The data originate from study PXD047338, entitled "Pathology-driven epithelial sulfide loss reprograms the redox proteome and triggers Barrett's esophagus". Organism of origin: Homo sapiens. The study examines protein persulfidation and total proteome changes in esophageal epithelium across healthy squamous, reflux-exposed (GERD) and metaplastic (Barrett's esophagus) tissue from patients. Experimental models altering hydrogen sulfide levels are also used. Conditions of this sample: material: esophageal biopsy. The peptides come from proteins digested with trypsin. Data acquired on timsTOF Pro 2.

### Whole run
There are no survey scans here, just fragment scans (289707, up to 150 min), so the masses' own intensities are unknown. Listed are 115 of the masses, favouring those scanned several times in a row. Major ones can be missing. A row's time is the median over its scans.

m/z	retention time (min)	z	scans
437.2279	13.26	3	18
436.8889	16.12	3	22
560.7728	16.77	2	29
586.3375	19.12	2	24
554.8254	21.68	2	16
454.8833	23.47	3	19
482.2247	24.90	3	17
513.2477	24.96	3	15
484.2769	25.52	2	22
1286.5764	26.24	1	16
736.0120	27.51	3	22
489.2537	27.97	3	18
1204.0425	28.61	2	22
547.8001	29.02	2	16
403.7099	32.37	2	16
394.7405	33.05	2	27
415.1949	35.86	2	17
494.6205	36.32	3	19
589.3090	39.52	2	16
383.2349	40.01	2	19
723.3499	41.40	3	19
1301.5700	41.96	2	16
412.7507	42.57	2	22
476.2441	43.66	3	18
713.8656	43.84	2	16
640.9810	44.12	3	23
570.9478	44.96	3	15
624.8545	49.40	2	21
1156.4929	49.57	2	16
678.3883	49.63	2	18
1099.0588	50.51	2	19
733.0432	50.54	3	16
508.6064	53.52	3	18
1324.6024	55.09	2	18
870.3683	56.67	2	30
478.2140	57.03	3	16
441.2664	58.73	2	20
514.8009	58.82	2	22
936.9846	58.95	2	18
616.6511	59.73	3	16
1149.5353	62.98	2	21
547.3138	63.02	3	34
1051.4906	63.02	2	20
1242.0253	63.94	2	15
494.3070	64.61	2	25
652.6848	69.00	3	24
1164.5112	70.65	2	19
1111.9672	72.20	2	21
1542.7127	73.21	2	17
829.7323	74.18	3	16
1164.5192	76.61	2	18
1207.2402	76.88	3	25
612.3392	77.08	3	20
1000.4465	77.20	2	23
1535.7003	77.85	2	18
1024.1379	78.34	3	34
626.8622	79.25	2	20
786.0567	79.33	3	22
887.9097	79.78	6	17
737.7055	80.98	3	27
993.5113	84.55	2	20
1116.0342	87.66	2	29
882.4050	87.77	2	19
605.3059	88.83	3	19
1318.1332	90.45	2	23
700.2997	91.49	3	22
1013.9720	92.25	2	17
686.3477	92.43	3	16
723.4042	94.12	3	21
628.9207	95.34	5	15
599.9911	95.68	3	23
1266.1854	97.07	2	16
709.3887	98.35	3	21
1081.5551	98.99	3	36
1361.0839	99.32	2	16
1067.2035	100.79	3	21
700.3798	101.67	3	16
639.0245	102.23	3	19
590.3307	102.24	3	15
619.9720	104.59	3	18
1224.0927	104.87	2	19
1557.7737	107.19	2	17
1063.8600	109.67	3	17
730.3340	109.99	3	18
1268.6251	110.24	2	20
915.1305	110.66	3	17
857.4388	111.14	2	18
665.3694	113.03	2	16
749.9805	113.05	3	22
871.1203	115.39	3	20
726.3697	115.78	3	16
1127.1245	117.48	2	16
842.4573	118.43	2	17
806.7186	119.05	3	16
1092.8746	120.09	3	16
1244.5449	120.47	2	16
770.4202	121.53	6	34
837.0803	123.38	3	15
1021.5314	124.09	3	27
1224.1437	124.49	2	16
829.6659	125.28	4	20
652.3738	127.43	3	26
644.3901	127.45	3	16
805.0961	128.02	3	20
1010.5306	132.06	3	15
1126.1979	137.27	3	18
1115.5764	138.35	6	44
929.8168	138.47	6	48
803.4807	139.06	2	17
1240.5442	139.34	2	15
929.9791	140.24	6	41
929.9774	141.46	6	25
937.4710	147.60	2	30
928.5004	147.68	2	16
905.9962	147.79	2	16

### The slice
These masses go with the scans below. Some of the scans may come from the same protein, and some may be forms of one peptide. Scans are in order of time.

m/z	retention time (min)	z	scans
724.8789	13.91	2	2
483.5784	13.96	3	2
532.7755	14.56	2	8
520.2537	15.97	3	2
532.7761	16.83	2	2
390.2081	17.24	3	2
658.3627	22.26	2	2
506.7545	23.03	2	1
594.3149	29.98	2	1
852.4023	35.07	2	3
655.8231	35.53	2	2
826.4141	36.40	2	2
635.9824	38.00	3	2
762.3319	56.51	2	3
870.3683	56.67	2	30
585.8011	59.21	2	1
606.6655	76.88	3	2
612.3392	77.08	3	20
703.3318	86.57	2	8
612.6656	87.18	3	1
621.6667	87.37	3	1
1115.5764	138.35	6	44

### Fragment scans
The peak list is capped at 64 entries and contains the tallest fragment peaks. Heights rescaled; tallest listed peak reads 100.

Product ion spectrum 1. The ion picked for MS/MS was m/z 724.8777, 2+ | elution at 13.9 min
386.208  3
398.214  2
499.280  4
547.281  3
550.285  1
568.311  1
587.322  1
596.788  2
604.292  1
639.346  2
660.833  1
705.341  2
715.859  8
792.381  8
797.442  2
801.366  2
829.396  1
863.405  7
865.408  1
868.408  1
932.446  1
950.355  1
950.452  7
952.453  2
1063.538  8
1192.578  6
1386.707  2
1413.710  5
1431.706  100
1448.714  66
Fragment assignments: y5 = 547.281, y7 +AS = 705.341, y8 +S = 792.381, y9 +A = 863.405, y10 +S = 950.452, y11 +L = 1063.538, y12 +E = 1192.578, y12^2 = 596.788, y13^2 +K = 660.833, b3 +QKE = 386.208, b4 +L = 499.280, y10-H2O = 932.446, b5-H2O = 568.311, b6-H2O = 639.346, p-H2O^2 = 715.859
Proposed sequence: QKELSASASSSTPR
Match confidence: 90%
Protein: BICD family-like cargo adapter 2 (BICDL2, A1A5D9)

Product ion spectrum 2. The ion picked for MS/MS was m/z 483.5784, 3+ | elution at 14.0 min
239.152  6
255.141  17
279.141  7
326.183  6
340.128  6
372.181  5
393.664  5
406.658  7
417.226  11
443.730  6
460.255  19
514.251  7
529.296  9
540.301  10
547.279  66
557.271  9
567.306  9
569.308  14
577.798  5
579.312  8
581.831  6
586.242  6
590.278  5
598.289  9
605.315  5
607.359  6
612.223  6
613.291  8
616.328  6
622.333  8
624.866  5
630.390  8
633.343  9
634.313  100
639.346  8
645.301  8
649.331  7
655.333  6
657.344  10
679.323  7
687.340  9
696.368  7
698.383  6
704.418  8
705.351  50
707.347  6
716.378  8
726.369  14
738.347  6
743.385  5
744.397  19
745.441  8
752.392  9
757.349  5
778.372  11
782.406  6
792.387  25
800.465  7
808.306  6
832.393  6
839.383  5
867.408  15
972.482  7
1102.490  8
The same neutral mass as scan 1, in a different charge state and at about the same time. The peaks in common include scan 1's y5, y7 and y8.
Fragment assignments: y4 = 460.255, y5 +S = 547.279, y6 +S = 634.313, y7 +A = 705.351, y8 +S = 792.387, b6 = 657.344, b7 +S = 744.397, y2-NH3 = 255.141, y7-H2O = 687.340, b2-H2O = 239.152, b6-H2O = 639.346, b7-H2O = 726.369, b10-NH3 = 972.482
Proposed sequence: QKELSASASSSTPR
Match confidence: 90%
Protein: BICD family-like cargo adapter 2 (BICDL2, A1A5D9)

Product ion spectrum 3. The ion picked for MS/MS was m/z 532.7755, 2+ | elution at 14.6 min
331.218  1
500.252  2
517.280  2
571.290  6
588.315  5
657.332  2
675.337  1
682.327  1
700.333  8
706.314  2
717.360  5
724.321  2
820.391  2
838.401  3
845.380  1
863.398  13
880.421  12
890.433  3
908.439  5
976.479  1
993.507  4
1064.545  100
Fragment assignments: y2 +RR = 331.218, y4 +GE = 517.280, y5 +A = 588.315, y6 +E = 717.360, y7 +Y = 880.421, y8 +L = 993.507, b8 = 890.433, y4-NH3 = 500.252, y5-NH3 = 571.290, y6-NH3 = 700.333, y7-NH3 = 863.398, y8-NH3 = 976.479, p = 1064.545
Proposed sequence: ALYEAGERR
Match confidence: 99%
Protein: Annexin A1 (ANXA1, P04083)

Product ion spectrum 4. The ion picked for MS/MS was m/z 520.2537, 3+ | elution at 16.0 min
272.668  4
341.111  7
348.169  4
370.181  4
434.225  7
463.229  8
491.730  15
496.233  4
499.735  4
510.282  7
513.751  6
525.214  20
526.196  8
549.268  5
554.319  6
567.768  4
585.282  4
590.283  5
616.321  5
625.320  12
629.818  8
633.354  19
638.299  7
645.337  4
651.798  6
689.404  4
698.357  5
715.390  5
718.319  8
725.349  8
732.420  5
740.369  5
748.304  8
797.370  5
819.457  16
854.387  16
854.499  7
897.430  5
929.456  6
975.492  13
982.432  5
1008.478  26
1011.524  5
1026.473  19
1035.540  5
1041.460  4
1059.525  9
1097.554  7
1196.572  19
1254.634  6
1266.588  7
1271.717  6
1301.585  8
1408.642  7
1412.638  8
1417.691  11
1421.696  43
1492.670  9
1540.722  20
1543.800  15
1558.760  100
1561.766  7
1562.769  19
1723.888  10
Fragment assignments: y4 = 434.225, y13^2 = 629.818, y14 +Y = 1421.696, b7^2 = 370.181, b8 +D = 854.387, b10 +AT = 1026.473, b10^2 = 513.751, b12 +VA = 1196.572, b14 +SE = 1412.638, y6-H2O = 616.321, b4-H2O = 496.233, b10-H2O = 1008.478, b12-NH3^2 = 590.283, b13-NH3 = 1266.588, p = 1558.760
Proposed sequence: HYRGPAGDATVASEK
Match confidence: 99%
Protein: Neutral amino acid transporter B(0) (SLC1A5, Q15758)

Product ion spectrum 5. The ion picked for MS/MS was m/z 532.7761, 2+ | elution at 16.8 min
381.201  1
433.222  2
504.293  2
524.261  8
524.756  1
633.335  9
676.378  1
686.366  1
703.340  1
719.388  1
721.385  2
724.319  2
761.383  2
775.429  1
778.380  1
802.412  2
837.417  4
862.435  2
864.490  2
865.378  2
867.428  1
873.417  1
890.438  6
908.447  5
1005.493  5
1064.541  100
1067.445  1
Fragment assignments: y6 = 724.319, y7 +L = 837.417, y8 +A = 908.447, b4 = 504.293, b5 +E = 633.335, b7^2 +AG = 381.201, b8 +E = 890.438, b6-H2O = 686.366, b8-NH3 = 873.417, p-NH3^2 = 524.261, p = 1064.541
Proposed sequence: RALYEAGER
Match confidence: 99%
Protein: Annexin A1 (ANXA1, P04083)

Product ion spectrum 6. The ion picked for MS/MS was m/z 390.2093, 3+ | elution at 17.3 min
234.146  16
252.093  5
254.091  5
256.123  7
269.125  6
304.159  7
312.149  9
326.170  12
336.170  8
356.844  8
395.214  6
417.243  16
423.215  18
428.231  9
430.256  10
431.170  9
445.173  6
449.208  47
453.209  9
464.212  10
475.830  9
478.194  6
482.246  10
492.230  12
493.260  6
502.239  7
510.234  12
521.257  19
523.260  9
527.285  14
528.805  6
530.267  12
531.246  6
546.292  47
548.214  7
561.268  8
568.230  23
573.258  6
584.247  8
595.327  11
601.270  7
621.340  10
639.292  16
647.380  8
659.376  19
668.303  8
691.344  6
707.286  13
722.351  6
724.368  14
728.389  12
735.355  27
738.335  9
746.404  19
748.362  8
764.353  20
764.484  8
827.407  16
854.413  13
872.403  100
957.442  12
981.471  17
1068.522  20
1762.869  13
Fragment assignments: y2 +ER = 304.159, y3 +L = 417.243, y4 +E = 546.292, y5 +L = 659.376, y6 +S = 746.404, b3 +REH = 423.215, b4 +S = 510.234, y6-H2O = 728.389, b2-NH3 = 269.125, b4-H2O = 492.230, b6-NH3 = 735.355, a3 = 395.214, a4 = 482.246
Proposed sequence: REHSLELER
Match confidence: 90%
Protein: BICD family-like cargo adapter 2 (BICDL2, A1A5D9)

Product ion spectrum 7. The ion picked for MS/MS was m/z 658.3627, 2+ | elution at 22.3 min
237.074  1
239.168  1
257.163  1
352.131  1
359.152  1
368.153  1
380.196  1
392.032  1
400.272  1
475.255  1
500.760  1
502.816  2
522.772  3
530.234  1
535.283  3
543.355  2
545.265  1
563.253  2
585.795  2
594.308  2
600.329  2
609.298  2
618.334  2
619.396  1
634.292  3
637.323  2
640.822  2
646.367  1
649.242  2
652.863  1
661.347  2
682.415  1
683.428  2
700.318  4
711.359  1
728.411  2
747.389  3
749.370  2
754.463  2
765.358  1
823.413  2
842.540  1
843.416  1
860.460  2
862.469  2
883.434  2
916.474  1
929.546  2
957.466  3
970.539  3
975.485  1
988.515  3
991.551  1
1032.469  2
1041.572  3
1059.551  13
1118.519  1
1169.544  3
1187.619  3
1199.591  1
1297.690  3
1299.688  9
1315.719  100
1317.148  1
Fragment assignments: y5 = 563.253, y6 +A = 634.292, y8 +IL = 860.460, y9 +Q = 988.515, y10 +A = 1059.551, y11 +Q = 1187.619, y11^2 = 594.308, b6 = 682.415, y11-NH3^2 = 585.795
Proposed sequence: KQAQILASEAEK
Match confidence: 99%
Protein: Stomatin-like protein 2, mitochondrial (STOML2, Q9UJZ1)

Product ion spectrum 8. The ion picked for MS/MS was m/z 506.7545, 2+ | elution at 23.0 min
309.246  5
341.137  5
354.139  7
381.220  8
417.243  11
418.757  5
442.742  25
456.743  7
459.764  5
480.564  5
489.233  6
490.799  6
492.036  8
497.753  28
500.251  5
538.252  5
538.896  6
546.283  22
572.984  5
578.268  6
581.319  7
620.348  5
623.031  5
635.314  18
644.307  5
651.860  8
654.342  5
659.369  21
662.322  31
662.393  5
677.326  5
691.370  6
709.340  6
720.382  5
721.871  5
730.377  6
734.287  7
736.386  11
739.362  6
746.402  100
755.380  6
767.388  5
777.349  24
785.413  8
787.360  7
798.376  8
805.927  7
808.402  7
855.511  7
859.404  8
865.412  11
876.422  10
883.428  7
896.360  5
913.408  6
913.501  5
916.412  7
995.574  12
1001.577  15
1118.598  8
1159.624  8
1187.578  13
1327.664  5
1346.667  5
Relative to scan 6, the neutral mass is about 156.11 Da lighter. The peaks in common include scan 6's y3, y4, y5 and y6.
Fragment assignments: y3 +LER = 417.243, y4 +E = 546.283, y5 +L = 659.369, y6 +S = 746.402, b3 +EHS = 354.139, b6 +LEL = 709.340, p-H2O^2 = 497.753
Proposed sequence: EHSLELER
Match confidence: 99%
Protein: BICD family-like cargo adapter 2 (BICDL2, A1A5D9)

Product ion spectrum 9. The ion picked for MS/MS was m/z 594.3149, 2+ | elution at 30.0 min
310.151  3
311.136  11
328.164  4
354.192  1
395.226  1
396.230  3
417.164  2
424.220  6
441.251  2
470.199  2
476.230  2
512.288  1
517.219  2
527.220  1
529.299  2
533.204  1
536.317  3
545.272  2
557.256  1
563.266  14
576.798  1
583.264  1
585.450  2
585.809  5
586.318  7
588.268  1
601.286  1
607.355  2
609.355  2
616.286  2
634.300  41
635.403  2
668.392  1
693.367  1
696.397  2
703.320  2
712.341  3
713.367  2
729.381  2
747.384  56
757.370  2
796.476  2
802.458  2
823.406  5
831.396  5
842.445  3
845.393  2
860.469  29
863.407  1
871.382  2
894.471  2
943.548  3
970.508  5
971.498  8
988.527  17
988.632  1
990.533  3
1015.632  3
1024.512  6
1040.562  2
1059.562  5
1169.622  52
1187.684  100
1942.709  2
Relative to scan 7, the neutral mass is about 128.10 Da lighter. Shared peaks include scan 7's y5, y6, y8, y9 and y10.
Fragment assignments: y4 = 476.230, y5 +S = 563.266, y6 +A = 634.300, y7 +L = 747.384, y8 +I = 860.469, y9 +Q = 988.527, y10 +A = 1059.562, b3 +QAQ = 328.164, y6-H2O = 616.286, y7-H2O = 729.381, y9-H2O = 970.508, y9-NH3 = 971.498, b3-H2O = 310.151, b3-NH3 = 311.136, b4-NH3 = 424.220, b5-H2O = 536.317, b6-H2O = 607.355, b9-H2O = 894.471, p-NH3^2 = 585.809
Proposed sequence: QAQILASEAEK
Match confidence: 99%
Protein: Stomatin-like protein 2, mitochondrial (STOML2, Q9UJZ1)

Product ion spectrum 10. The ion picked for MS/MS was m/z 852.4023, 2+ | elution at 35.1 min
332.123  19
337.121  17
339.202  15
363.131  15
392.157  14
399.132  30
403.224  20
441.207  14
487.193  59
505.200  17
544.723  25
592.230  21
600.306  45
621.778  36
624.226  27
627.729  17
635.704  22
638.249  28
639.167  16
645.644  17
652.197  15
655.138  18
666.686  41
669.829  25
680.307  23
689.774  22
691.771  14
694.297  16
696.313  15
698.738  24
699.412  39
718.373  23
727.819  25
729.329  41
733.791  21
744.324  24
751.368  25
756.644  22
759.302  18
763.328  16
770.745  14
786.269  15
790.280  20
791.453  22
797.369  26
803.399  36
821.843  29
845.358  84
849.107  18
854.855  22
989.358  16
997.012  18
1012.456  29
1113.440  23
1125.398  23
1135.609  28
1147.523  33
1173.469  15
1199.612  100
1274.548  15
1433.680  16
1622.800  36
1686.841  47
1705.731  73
Fragment assignments: y4 = 403.224, y12 = 1199.612, y12^2 = 600.306, b4 = 363.131, b6 +AA = 505.200, b9 +PAA = 744.324, b6-CH4SO = 441.207, b6-H2O = 487.193
Proposed sequence: GM[Oxidation]GTAAPAAM[Oxidation]DPVVGQAK
Match confidence: 60%
Other possibilities: something else, probability 40%
Protein: Nonsense-mediated mRNA decay factor SMG9 (SMG9, Q9H0W8), if the peptide is right

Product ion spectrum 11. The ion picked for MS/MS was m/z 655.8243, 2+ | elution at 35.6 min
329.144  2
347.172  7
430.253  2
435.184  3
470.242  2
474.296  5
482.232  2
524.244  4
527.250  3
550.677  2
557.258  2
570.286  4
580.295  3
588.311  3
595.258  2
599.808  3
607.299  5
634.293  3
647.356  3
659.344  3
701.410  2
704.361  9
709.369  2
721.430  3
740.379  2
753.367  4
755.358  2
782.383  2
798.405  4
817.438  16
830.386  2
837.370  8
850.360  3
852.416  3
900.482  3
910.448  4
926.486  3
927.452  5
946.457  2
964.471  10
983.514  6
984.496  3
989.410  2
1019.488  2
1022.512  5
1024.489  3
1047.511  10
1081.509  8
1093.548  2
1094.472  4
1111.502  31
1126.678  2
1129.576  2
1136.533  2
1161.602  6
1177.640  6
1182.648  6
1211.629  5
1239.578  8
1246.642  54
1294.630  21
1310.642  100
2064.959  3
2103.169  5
Fragment assignments: y4 = 474.296, y6 +DD = 704.361, y7 +L = 817.438, y8 +M[Oxidation] = 964.471, y9 +M[Oxidation] = 1111.502, y10 +K = 1239.578, b3 +AKM[Oxidation] = 347.172, b5 +M[Oxidation]L = 607.299, b10 = 1136.533, y8-H2O = 946.457, y9-CH4SO = 1047.511, y9-NH3 = 1094.472, p = 1310.642
Proposed sequence: AKM[Oxidation]M[Oxidation]LDDIVSR
Match confidence: 99%
Protein: Far upstream element-binding protein 2 (KHSRP, Q92945)

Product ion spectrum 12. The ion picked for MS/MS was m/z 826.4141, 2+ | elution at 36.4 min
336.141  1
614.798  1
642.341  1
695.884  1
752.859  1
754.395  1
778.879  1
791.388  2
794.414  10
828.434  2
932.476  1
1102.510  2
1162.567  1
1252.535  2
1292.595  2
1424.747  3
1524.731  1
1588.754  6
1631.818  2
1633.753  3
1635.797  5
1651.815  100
Fragment assignments: b11 = 1292.595, p-CH4SO^2 = 794.414, p = 1651.815
Proposed sequence: NRVQNM[Oxidation]ALYADVGGK
Match confidence: 60%
Other possibilities: something else, probability 40%
Protein: Translocon-associated protein subunit delta (SSR4, P51571), if the peptide is right

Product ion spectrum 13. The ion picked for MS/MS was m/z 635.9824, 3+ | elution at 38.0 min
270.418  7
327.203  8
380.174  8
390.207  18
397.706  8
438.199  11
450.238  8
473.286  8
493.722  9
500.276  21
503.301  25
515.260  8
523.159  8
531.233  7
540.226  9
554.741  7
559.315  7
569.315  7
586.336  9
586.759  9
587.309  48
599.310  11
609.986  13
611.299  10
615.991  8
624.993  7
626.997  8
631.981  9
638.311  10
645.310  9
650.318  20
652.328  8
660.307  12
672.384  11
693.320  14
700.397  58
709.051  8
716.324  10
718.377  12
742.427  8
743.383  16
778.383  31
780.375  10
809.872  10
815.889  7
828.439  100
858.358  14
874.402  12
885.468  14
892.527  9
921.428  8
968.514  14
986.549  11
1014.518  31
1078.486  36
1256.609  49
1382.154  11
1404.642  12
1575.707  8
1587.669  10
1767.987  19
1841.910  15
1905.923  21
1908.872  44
Fragment assignments: y3 +QSR = 390.207, y4 +L = 503.301, y5 +M[Oxidation] = 650.318, y6 +Q = 778.383, y9 +GEN = 1078.486, y11^2 +LQ = 660.307, b4 = 500.276, b5 +S = 587.309, b6 +L = 700.397, b7 +Q = 828.439, b8 +G = 885.468, b9 +E = 1014.518, b11 +NQ = 1256.609, y7-H2O = 874.402, y7-NH3^2 = 438.199, y9-NH3^2 = 531.233, y14-H2O^2 = 815.889, b5-H2O = 569.315, b12-H2O^2 = 693.320, a5 = 559.315, p = 1905.923
Proposed sequence: TRLESLQGENQM[Oxidation]LQSR
Match confidence: 99%
Protein: BICD family-like cargo adapter 2 (BICDL2, A1A5D9)

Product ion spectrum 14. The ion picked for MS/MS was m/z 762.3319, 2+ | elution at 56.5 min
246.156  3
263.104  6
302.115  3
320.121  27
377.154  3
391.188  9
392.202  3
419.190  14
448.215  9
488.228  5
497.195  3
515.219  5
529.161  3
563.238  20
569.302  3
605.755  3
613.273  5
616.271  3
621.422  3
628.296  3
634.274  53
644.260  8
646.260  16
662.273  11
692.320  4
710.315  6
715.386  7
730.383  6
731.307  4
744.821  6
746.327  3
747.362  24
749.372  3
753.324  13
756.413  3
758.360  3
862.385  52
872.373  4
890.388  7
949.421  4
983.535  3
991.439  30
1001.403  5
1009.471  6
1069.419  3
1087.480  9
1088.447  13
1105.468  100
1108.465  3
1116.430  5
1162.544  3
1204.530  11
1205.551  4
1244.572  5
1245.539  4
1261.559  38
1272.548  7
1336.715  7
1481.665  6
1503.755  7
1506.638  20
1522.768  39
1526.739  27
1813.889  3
Fragment assignments: y2 +AR = 246.156, y4 +SD = 448.215, y5 +D = 563.238, y6 +A = 634.274, y7 +L = 747.362, y8 +D = 862.385, y9 +E = 991.439, y10 +N = 1105.468, y11 +V = 1204.530, y12 +G = 1261.559, b2 +DF = 263.104, b3 +G = 320.121, b4 +V = 419.190, b6 +NE = 662.273, b8 +DL = 890.388, y6-H2O = 616.271, y10-H2O = 1087.480, y10-NH3 = 1088.447, b3-H2O = 302.115, b5-H2O = 515.219, b6-H2O = 644.260, b8-H2O = 872.373, p-H2O^2 = 753.324
Proposed sequence: DFGVNEDLADSDAR
Match confidence: 99%
Protein: Annexin A1 (ANXA1, P04083)

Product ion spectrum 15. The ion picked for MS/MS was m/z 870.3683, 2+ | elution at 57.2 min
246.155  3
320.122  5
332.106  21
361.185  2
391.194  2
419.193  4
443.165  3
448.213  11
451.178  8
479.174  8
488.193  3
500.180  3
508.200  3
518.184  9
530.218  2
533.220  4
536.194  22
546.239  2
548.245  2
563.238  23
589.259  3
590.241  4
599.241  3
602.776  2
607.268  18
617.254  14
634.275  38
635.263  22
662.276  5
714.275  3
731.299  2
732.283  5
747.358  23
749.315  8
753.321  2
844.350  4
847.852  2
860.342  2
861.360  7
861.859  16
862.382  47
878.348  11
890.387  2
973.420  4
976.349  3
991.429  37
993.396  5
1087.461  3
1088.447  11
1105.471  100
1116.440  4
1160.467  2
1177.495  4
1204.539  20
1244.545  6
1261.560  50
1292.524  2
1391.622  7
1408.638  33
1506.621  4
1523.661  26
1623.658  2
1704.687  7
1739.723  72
Relative to scan 14, the neutral mass is about 216.07 Da heavier. Recurring here: scan 14's y5, y6, y7, y8, y9, y10, y11 and y12. Moved by the same mass: that scan's b2 to 479.174 (b4 here), b3 to 536.194 (b5 here), b4 to 635.263 (b6 here), b6 to 878.348 (b8 here).
Fragment assignments: y2 +AR = 246.155, y3 +D = 361.185, y4 +S = 448.213, y5 +D = 563.238, y6 +A = 634.275, y7 +L = 747.358, y8 +D = 862.382, y9 +E = 991.429, y10 +N = 1105.471, y11 +V = 1204.539, y11^2 = 602.776, y12 +G = 1261.560, y13 +F = 1408.638, y14 +D = 1523.661, b3 +SED = 332.106, b4 +F = 479.174, b5 +G = 536.194, b6 +V = 635.263, b7 +N = 749.315, b8 +E = 878.348, b11 +DLA = 1177.495, b12 +D = 1292.524, y9-H2O = 973.420, y10-H2O = 1087.461, y12-NH3 = 1244.545, y13-NH3 = 1391.622, y14-NH3 = 1506.621, y14-H2O^2 = 753.321, b5-H2O = 518.184, b6-H2O = 617.254, b7-H2O = 731.299, b7-NH3 = 732.283, b8-H2O = 860.342, b9-NH3 = 976.349, b10-H2O = 1088.447, b11-NH3 = 1160.467, a4 = 451.178, a5 = 508.200, a6 = 607.268, p-H2O^2 = 861.360, p-NH3^2 = 861.859, p = 1739.723, internal-DFG = 320.122, internal-DFGV = 419.193
Proposed sequence: SEDFGVNEDLADSDAR
Match confidence: 99%
Protein: Annexin A1 (ANXA1, P04083)

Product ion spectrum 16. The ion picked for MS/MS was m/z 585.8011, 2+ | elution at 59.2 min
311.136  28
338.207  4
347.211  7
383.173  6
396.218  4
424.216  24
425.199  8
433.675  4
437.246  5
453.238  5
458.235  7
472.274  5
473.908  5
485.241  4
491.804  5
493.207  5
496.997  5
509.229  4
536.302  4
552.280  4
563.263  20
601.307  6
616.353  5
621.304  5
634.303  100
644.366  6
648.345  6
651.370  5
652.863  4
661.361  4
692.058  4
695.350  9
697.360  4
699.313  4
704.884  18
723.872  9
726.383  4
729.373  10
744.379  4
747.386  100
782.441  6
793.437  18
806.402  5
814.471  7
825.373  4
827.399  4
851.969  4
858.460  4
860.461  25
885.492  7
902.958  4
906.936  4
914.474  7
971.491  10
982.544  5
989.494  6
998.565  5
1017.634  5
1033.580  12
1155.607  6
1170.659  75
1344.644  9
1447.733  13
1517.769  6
Against scan 9, the neutral mass is about 17.03 Da lighter. Shared peaks include scan 9's y5, y6, y7 and y8. Shifted by that mass: that scan's b3 to 311.136.
Fragment assignments: y5 = 563.263, y6 +A = 634.303, y7 +L = 747.386, y8 +I = 860.461, b3 +[Gln->pyro-Glu]-QAQ = 311.136, b4 +I = 424.216, y7-H2O = 729.373, y9-NH3 = 971.491, b8-H2O = 806.402
Proposed sequence: [Gln->pyro-Glu]-QAQILASEAEK
Match confidence: 90%
Protein: Stomatin-like protein 2, mitochondrial (STOML2, Q9UJZ1)

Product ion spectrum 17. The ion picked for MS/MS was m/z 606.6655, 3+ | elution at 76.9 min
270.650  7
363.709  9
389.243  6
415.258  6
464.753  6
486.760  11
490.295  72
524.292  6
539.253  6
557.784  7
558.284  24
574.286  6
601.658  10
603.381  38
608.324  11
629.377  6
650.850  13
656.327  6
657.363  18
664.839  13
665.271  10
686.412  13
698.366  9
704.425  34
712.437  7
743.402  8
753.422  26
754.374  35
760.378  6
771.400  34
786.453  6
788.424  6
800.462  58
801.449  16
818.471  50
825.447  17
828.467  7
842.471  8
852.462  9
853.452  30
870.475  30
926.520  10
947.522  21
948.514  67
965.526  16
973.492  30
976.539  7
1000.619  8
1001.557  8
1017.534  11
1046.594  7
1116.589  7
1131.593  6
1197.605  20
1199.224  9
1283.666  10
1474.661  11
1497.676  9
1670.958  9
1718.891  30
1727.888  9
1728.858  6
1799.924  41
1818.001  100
Fragment assignments: y4 = 490.295, y5 +I = 603.381, y6 +T = 704.425, y7 +N[Ammonia-loss] = 801.449, y8 +F = 948.514, y9^2 +V = 524.292, b6 = 657.363, b7 +N = 771.400, b8 +V = 870.475, b9 +F = 1017.534, b10^2 +N[Ammonia-loss] = 557.784, b12^2 +TI = 664.839, y6-H2O = 686.412, b5-H2O^2 = 270.650, b7-NH3 = 754.374, b8-H2O = 852.462, b8-NH3 = 853.452, b11-H2O = 1197.605, b12-NH3^2 = 656.327
Proposed sequence: RKGTDVNVFN[Ammonia-loss]TILTTR
Match confidence: 30%
Other possibilities: something else, probability 70%
Protein: Annexin A1 (ANXA1, P04083), if the peptide is right

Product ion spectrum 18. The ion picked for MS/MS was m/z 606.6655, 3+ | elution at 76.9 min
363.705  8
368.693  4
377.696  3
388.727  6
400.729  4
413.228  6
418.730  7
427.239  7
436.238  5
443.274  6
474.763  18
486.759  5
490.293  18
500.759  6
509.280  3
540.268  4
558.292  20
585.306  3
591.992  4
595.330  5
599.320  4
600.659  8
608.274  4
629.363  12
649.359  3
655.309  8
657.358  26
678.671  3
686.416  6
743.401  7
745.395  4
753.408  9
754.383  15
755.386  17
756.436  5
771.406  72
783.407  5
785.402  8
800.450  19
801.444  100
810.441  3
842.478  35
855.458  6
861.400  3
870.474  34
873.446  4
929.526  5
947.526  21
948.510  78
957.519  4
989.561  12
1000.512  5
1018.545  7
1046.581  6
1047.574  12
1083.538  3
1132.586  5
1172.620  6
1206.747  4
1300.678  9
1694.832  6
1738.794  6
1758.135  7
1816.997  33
Fragment assignments: y4 = 490.293, y7 +N[Ammonia-loss]TI = 801.444, y8 +F = 948.510, y8^2 = 474.763, y9 +V = 1047.574, b4 = 443.274, b5 +D = 558.292, b6 +V = 657.358, b7 +N = 771.406, b8 +V = 870.474, b9^2 +F = 509.280, y6-H2O = 686.416, b7-H2O = 753.408, b7-NH3 = 754.383, b7-NH3^2 = 377.696, b9-NH3 = 1000.512, b9-NH3^2 = 500.759, a8 = 842.478, p-H2O^3 = 600.659
Proposed sequence: RKGTDVNVFN[Ammonia-loss]TILTTR
Match confidence: 40%
Other possibilities: something else, probability 60%
Protein: Annexin A1 (ANXA1, P04083), if the peptide is right

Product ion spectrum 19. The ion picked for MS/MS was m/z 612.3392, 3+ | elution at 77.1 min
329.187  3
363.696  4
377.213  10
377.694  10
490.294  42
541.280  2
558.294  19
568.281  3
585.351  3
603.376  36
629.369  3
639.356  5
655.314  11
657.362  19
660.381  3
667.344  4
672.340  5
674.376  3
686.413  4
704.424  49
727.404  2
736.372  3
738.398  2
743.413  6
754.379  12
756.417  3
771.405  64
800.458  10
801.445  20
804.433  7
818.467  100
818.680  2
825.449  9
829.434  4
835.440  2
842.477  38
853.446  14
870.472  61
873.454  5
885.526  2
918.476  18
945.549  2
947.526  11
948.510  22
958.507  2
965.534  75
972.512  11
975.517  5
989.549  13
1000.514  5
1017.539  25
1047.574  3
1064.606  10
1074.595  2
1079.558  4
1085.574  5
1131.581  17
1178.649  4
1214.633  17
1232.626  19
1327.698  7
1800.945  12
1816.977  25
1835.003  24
Fragment assignments: y3 +TTR = 377.213, y4 +L = 490.294, y5 +I = 603.376, y6 +T = 704.424, y7 +N = 818.467, y8 +F = 965.534, y9 +V = 1064.606, y10 +N = 1178.649, y11^2 +V = 639.356, b5 = 558.294, b6 +V = 657.362, b6^2 = 329.187, b7 +N = 771.405, b8 +V = 870.472, b9 +F = 1017.539, b10 +N = 1131.581, b11 +T = 1232.626, y6-H2O = 686.413, y7-H2O = 800.458, y7-NH3 = 801.445, y8-H2O = 947.526, y8-NH3 = 948.510, y9-NH3 = 1047.574, b7-NH3 = 754.379, b7-NH3^2 = 377.694, b8-NH3 = 853.446, b9-NH3 = 1000.514, b12-H2O = 1327.698, a6 = 629.369, a7 = 743.413, a8 = 842.477, a9 = 989.549, p = 1835.003
Proposed sequence: RKGTDVNVFNTILTTR
Match confidence: 99%
Protein: Annexin A1 (ANXA1, P04083)

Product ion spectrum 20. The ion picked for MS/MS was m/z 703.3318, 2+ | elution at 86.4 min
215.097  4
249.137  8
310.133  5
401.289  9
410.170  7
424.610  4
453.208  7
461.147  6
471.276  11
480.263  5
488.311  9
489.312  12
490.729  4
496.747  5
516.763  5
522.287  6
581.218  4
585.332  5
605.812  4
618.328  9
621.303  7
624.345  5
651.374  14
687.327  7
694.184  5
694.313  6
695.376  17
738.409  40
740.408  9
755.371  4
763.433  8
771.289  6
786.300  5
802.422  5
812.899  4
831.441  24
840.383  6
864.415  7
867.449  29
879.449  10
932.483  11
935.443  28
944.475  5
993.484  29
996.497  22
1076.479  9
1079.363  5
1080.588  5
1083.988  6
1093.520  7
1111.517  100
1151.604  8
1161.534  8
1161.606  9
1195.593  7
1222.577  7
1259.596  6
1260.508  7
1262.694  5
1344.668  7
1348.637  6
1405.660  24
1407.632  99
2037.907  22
Fragment assignments: y3 +LLR = 401.289, y4 +S = 488.311, y5 +Y = 651.374, y6 +S = 738.409, y7 +E = 867.449, y8 +E = 996.497, y9 +D = 1111.517, b3 +FFD = 410.170, y9-H2O = 1093.520, p-H2O^2 = 694.313, p = 1405.660, internal-DEES = 461.147
Proposed sequence: FFDEESYSLLR
Match confidence: 99%
Protein: Translocon-associated protein subunit delta (SSR4, P51571)

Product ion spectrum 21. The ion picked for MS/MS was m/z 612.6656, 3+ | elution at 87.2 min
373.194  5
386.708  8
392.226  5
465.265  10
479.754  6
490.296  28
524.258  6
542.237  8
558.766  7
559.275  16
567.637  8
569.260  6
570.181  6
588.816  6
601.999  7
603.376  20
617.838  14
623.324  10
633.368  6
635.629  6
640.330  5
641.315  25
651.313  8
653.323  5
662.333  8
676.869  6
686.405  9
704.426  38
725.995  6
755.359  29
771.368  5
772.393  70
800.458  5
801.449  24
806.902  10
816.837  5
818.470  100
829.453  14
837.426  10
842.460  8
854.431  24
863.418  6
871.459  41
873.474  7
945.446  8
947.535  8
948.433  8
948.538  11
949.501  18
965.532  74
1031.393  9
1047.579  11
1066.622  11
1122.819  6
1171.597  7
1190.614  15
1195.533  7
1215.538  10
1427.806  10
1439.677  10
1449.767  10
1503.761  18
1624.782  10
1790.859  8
Fragment assignments: y4 = 490.296, y5 +I = 603.376, y6 +T = 704.426, y7 +N = 818.470, y8 +F = 965.532, b5 = 559.275, b7 +VN = 772.393, b8 +V = 871.459, y7-H2O = 800.458, y7-NH3 = 801.449, y8-H2O = 947.535, y9-NH3 = 1047.579, b6-H2O = 640.330, b6-NH3 = 641.315, b7-NH3 = 755.359, b8-NH3 = 854.431
Proposed sequence: R[Deamidated]KGTDVNVFNTILTTR
Match confidence: 35%
Other possibilities: something else, probability 65%
Protein: Annexin A1 (ANXA1, P04083), if the peptide is right

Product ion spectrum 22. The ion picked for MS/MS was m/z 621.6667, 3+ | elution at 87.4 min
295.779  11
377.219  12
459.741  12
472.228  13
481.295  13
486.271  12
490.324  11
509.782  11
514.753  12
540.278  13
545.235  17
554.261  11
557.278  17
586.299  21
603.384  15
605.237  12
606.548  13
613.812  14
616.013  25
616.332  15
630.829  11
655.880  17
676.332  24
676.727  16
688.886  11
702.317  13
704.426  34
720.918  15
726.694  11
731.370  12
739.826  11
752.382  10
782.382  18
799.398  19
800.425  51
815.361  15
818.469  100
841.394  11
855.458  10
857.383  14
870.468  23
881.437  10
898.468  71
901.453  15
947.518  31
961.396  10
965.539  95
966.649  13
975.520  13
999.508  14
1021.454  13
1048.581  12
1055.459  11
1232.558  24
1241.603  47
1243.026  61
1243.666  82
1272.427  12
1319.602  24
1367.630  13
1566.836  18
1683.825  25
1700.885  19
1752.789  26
Fragment assignments: y3 +TTR = 377.219, y5 +IL = 603.384, y6 +T = 704.426, y7 +N = 818.469, y8 +F = 965.539, b5 = 586.299, b7 +VN = 799.398, b8 +V = 898.468, b11^2 +FNT = 630.829, y8-H2O = 947.518, b7-NH3 = 782.382, b8-NH3 = 881.437, b9-NH3^2 = 514.753
Proposed sequence: RK[Formyl]GTDVNVFNTILTTR
Match confidence: 15%
Other possibilities: RKGT[Formyl]DVNVFNTILTTR, probability 10%; [Formyl]-RKGTDVNVFNTILTTR, probability 10%; something else, probability 65%
Localization is not certain.
Protein: Annexin A1 (ANXA1, P04083), if the peptide is right

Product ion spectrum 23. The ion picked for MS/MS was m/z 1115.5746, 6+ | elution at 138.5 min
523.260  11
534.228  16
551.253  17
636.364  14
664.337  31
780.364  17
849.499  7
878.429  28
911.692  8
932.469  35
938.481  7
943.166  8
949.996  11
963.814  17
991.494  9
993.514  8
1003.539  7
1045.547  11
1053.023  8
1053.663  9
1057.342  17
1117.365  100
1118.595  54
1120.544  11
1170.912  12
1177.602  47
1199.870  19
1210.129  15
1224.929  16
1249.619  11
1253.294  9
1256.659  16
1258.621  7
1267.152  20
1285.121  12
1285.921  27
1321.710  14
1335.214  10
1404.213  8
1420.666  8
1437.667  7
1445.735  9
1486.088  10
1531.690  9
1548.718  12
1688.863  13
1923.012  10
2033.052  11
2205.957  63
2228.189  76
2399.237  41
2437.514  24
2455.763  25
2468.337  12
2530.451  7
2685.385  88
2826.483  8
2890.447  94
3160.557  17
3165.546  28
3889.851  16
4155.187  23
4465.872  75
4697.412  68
Fragment assignments: nothing assigned
Proposed sequence: no confident match

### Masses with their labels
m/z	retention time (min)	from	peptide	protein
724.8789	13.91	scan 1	QKELSASASSSTPR	BICDL2
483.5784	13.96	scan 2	QKELSASASSSTPR	BICDL2
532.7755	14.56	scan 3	ALYEAGERR	ANXA1
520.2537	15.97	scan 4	HYRGPAGDATVASEK	SLC1A5
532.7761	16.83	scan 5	RALYEAGER	ANXA1
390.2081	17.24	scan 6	REHSLELER	BICDL2
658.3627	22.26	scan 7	KQAQILASEAEK	STOML2
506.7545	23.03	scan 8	EHSLELER	BICDL2
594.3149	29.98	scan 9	QAQILASEAEK	STOML2
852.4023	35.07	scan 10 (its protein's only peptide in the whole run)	GM[Oxidation]GTAAPAAM[Oxidation]DPVVGQAK (uncertain)	SMG9, if the peptide is right (rests on one peptide)
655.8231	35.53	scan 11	AKM[Oxidation]M[Oxidation]LDDIVSR	KHSRP
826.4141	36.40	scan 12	NRVQNM[Oxidation]ALYADVGGK (uncertain)	SSR4, if the peptide is right
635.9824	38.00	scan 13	TRLESLQGENQM[Oxidation]LQSR	BICDL2
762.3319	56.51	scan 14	DFGVNEDLADSDAR	ANXA1
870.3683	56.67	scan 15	SEDFGVNEDLADSDAR	ANXA1
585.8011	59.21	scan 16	[Gln->pyro-Glu]-QAQILASEAEK	STOML2
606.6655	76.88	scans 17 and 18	RKGTDVNVFN[Ammonia-loss]TILTTR (only a guess)	ANXA1, if the peptide is right
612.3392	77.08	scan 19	RKGTDVNVFNTILTTR	ANXA1
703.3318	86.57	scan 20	FFDEESYSLLR	SSR4
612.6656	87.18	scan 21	R[Deamidated]KGTDVNVFNTILTTR (only a guess)	ANXA1, if the peptide is right
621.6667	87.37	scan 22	RK[Formyl]GTDVNVFNTILTTR (only a guess)	ANXA1, if the peptide is right
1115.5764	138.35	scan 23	not assigned	-

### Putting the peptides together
- Scans 1, 2, 6, 8 and 13: 4 peptides of BICD family-like cargo adapter 2 (BICDL2, A1A5D9). These scans cover residues 197-212, 249-257 and 469-482 of its 508 residues.
- Scans 3, 5, 14, 15 and 19: 5 peptides of Annexin A1 (ANXA1, P04083). These scans cover residues 189-228 of its 346 residues. Scans 17, 18, 21 and 22 may belong here too.
- Scans 7, 9 and 16: 2 peptides of Stomatin-like protein 2, mitochondrial (STOML2, Q9UJZ1). These scans cover residues 222-233 of its 356 residues.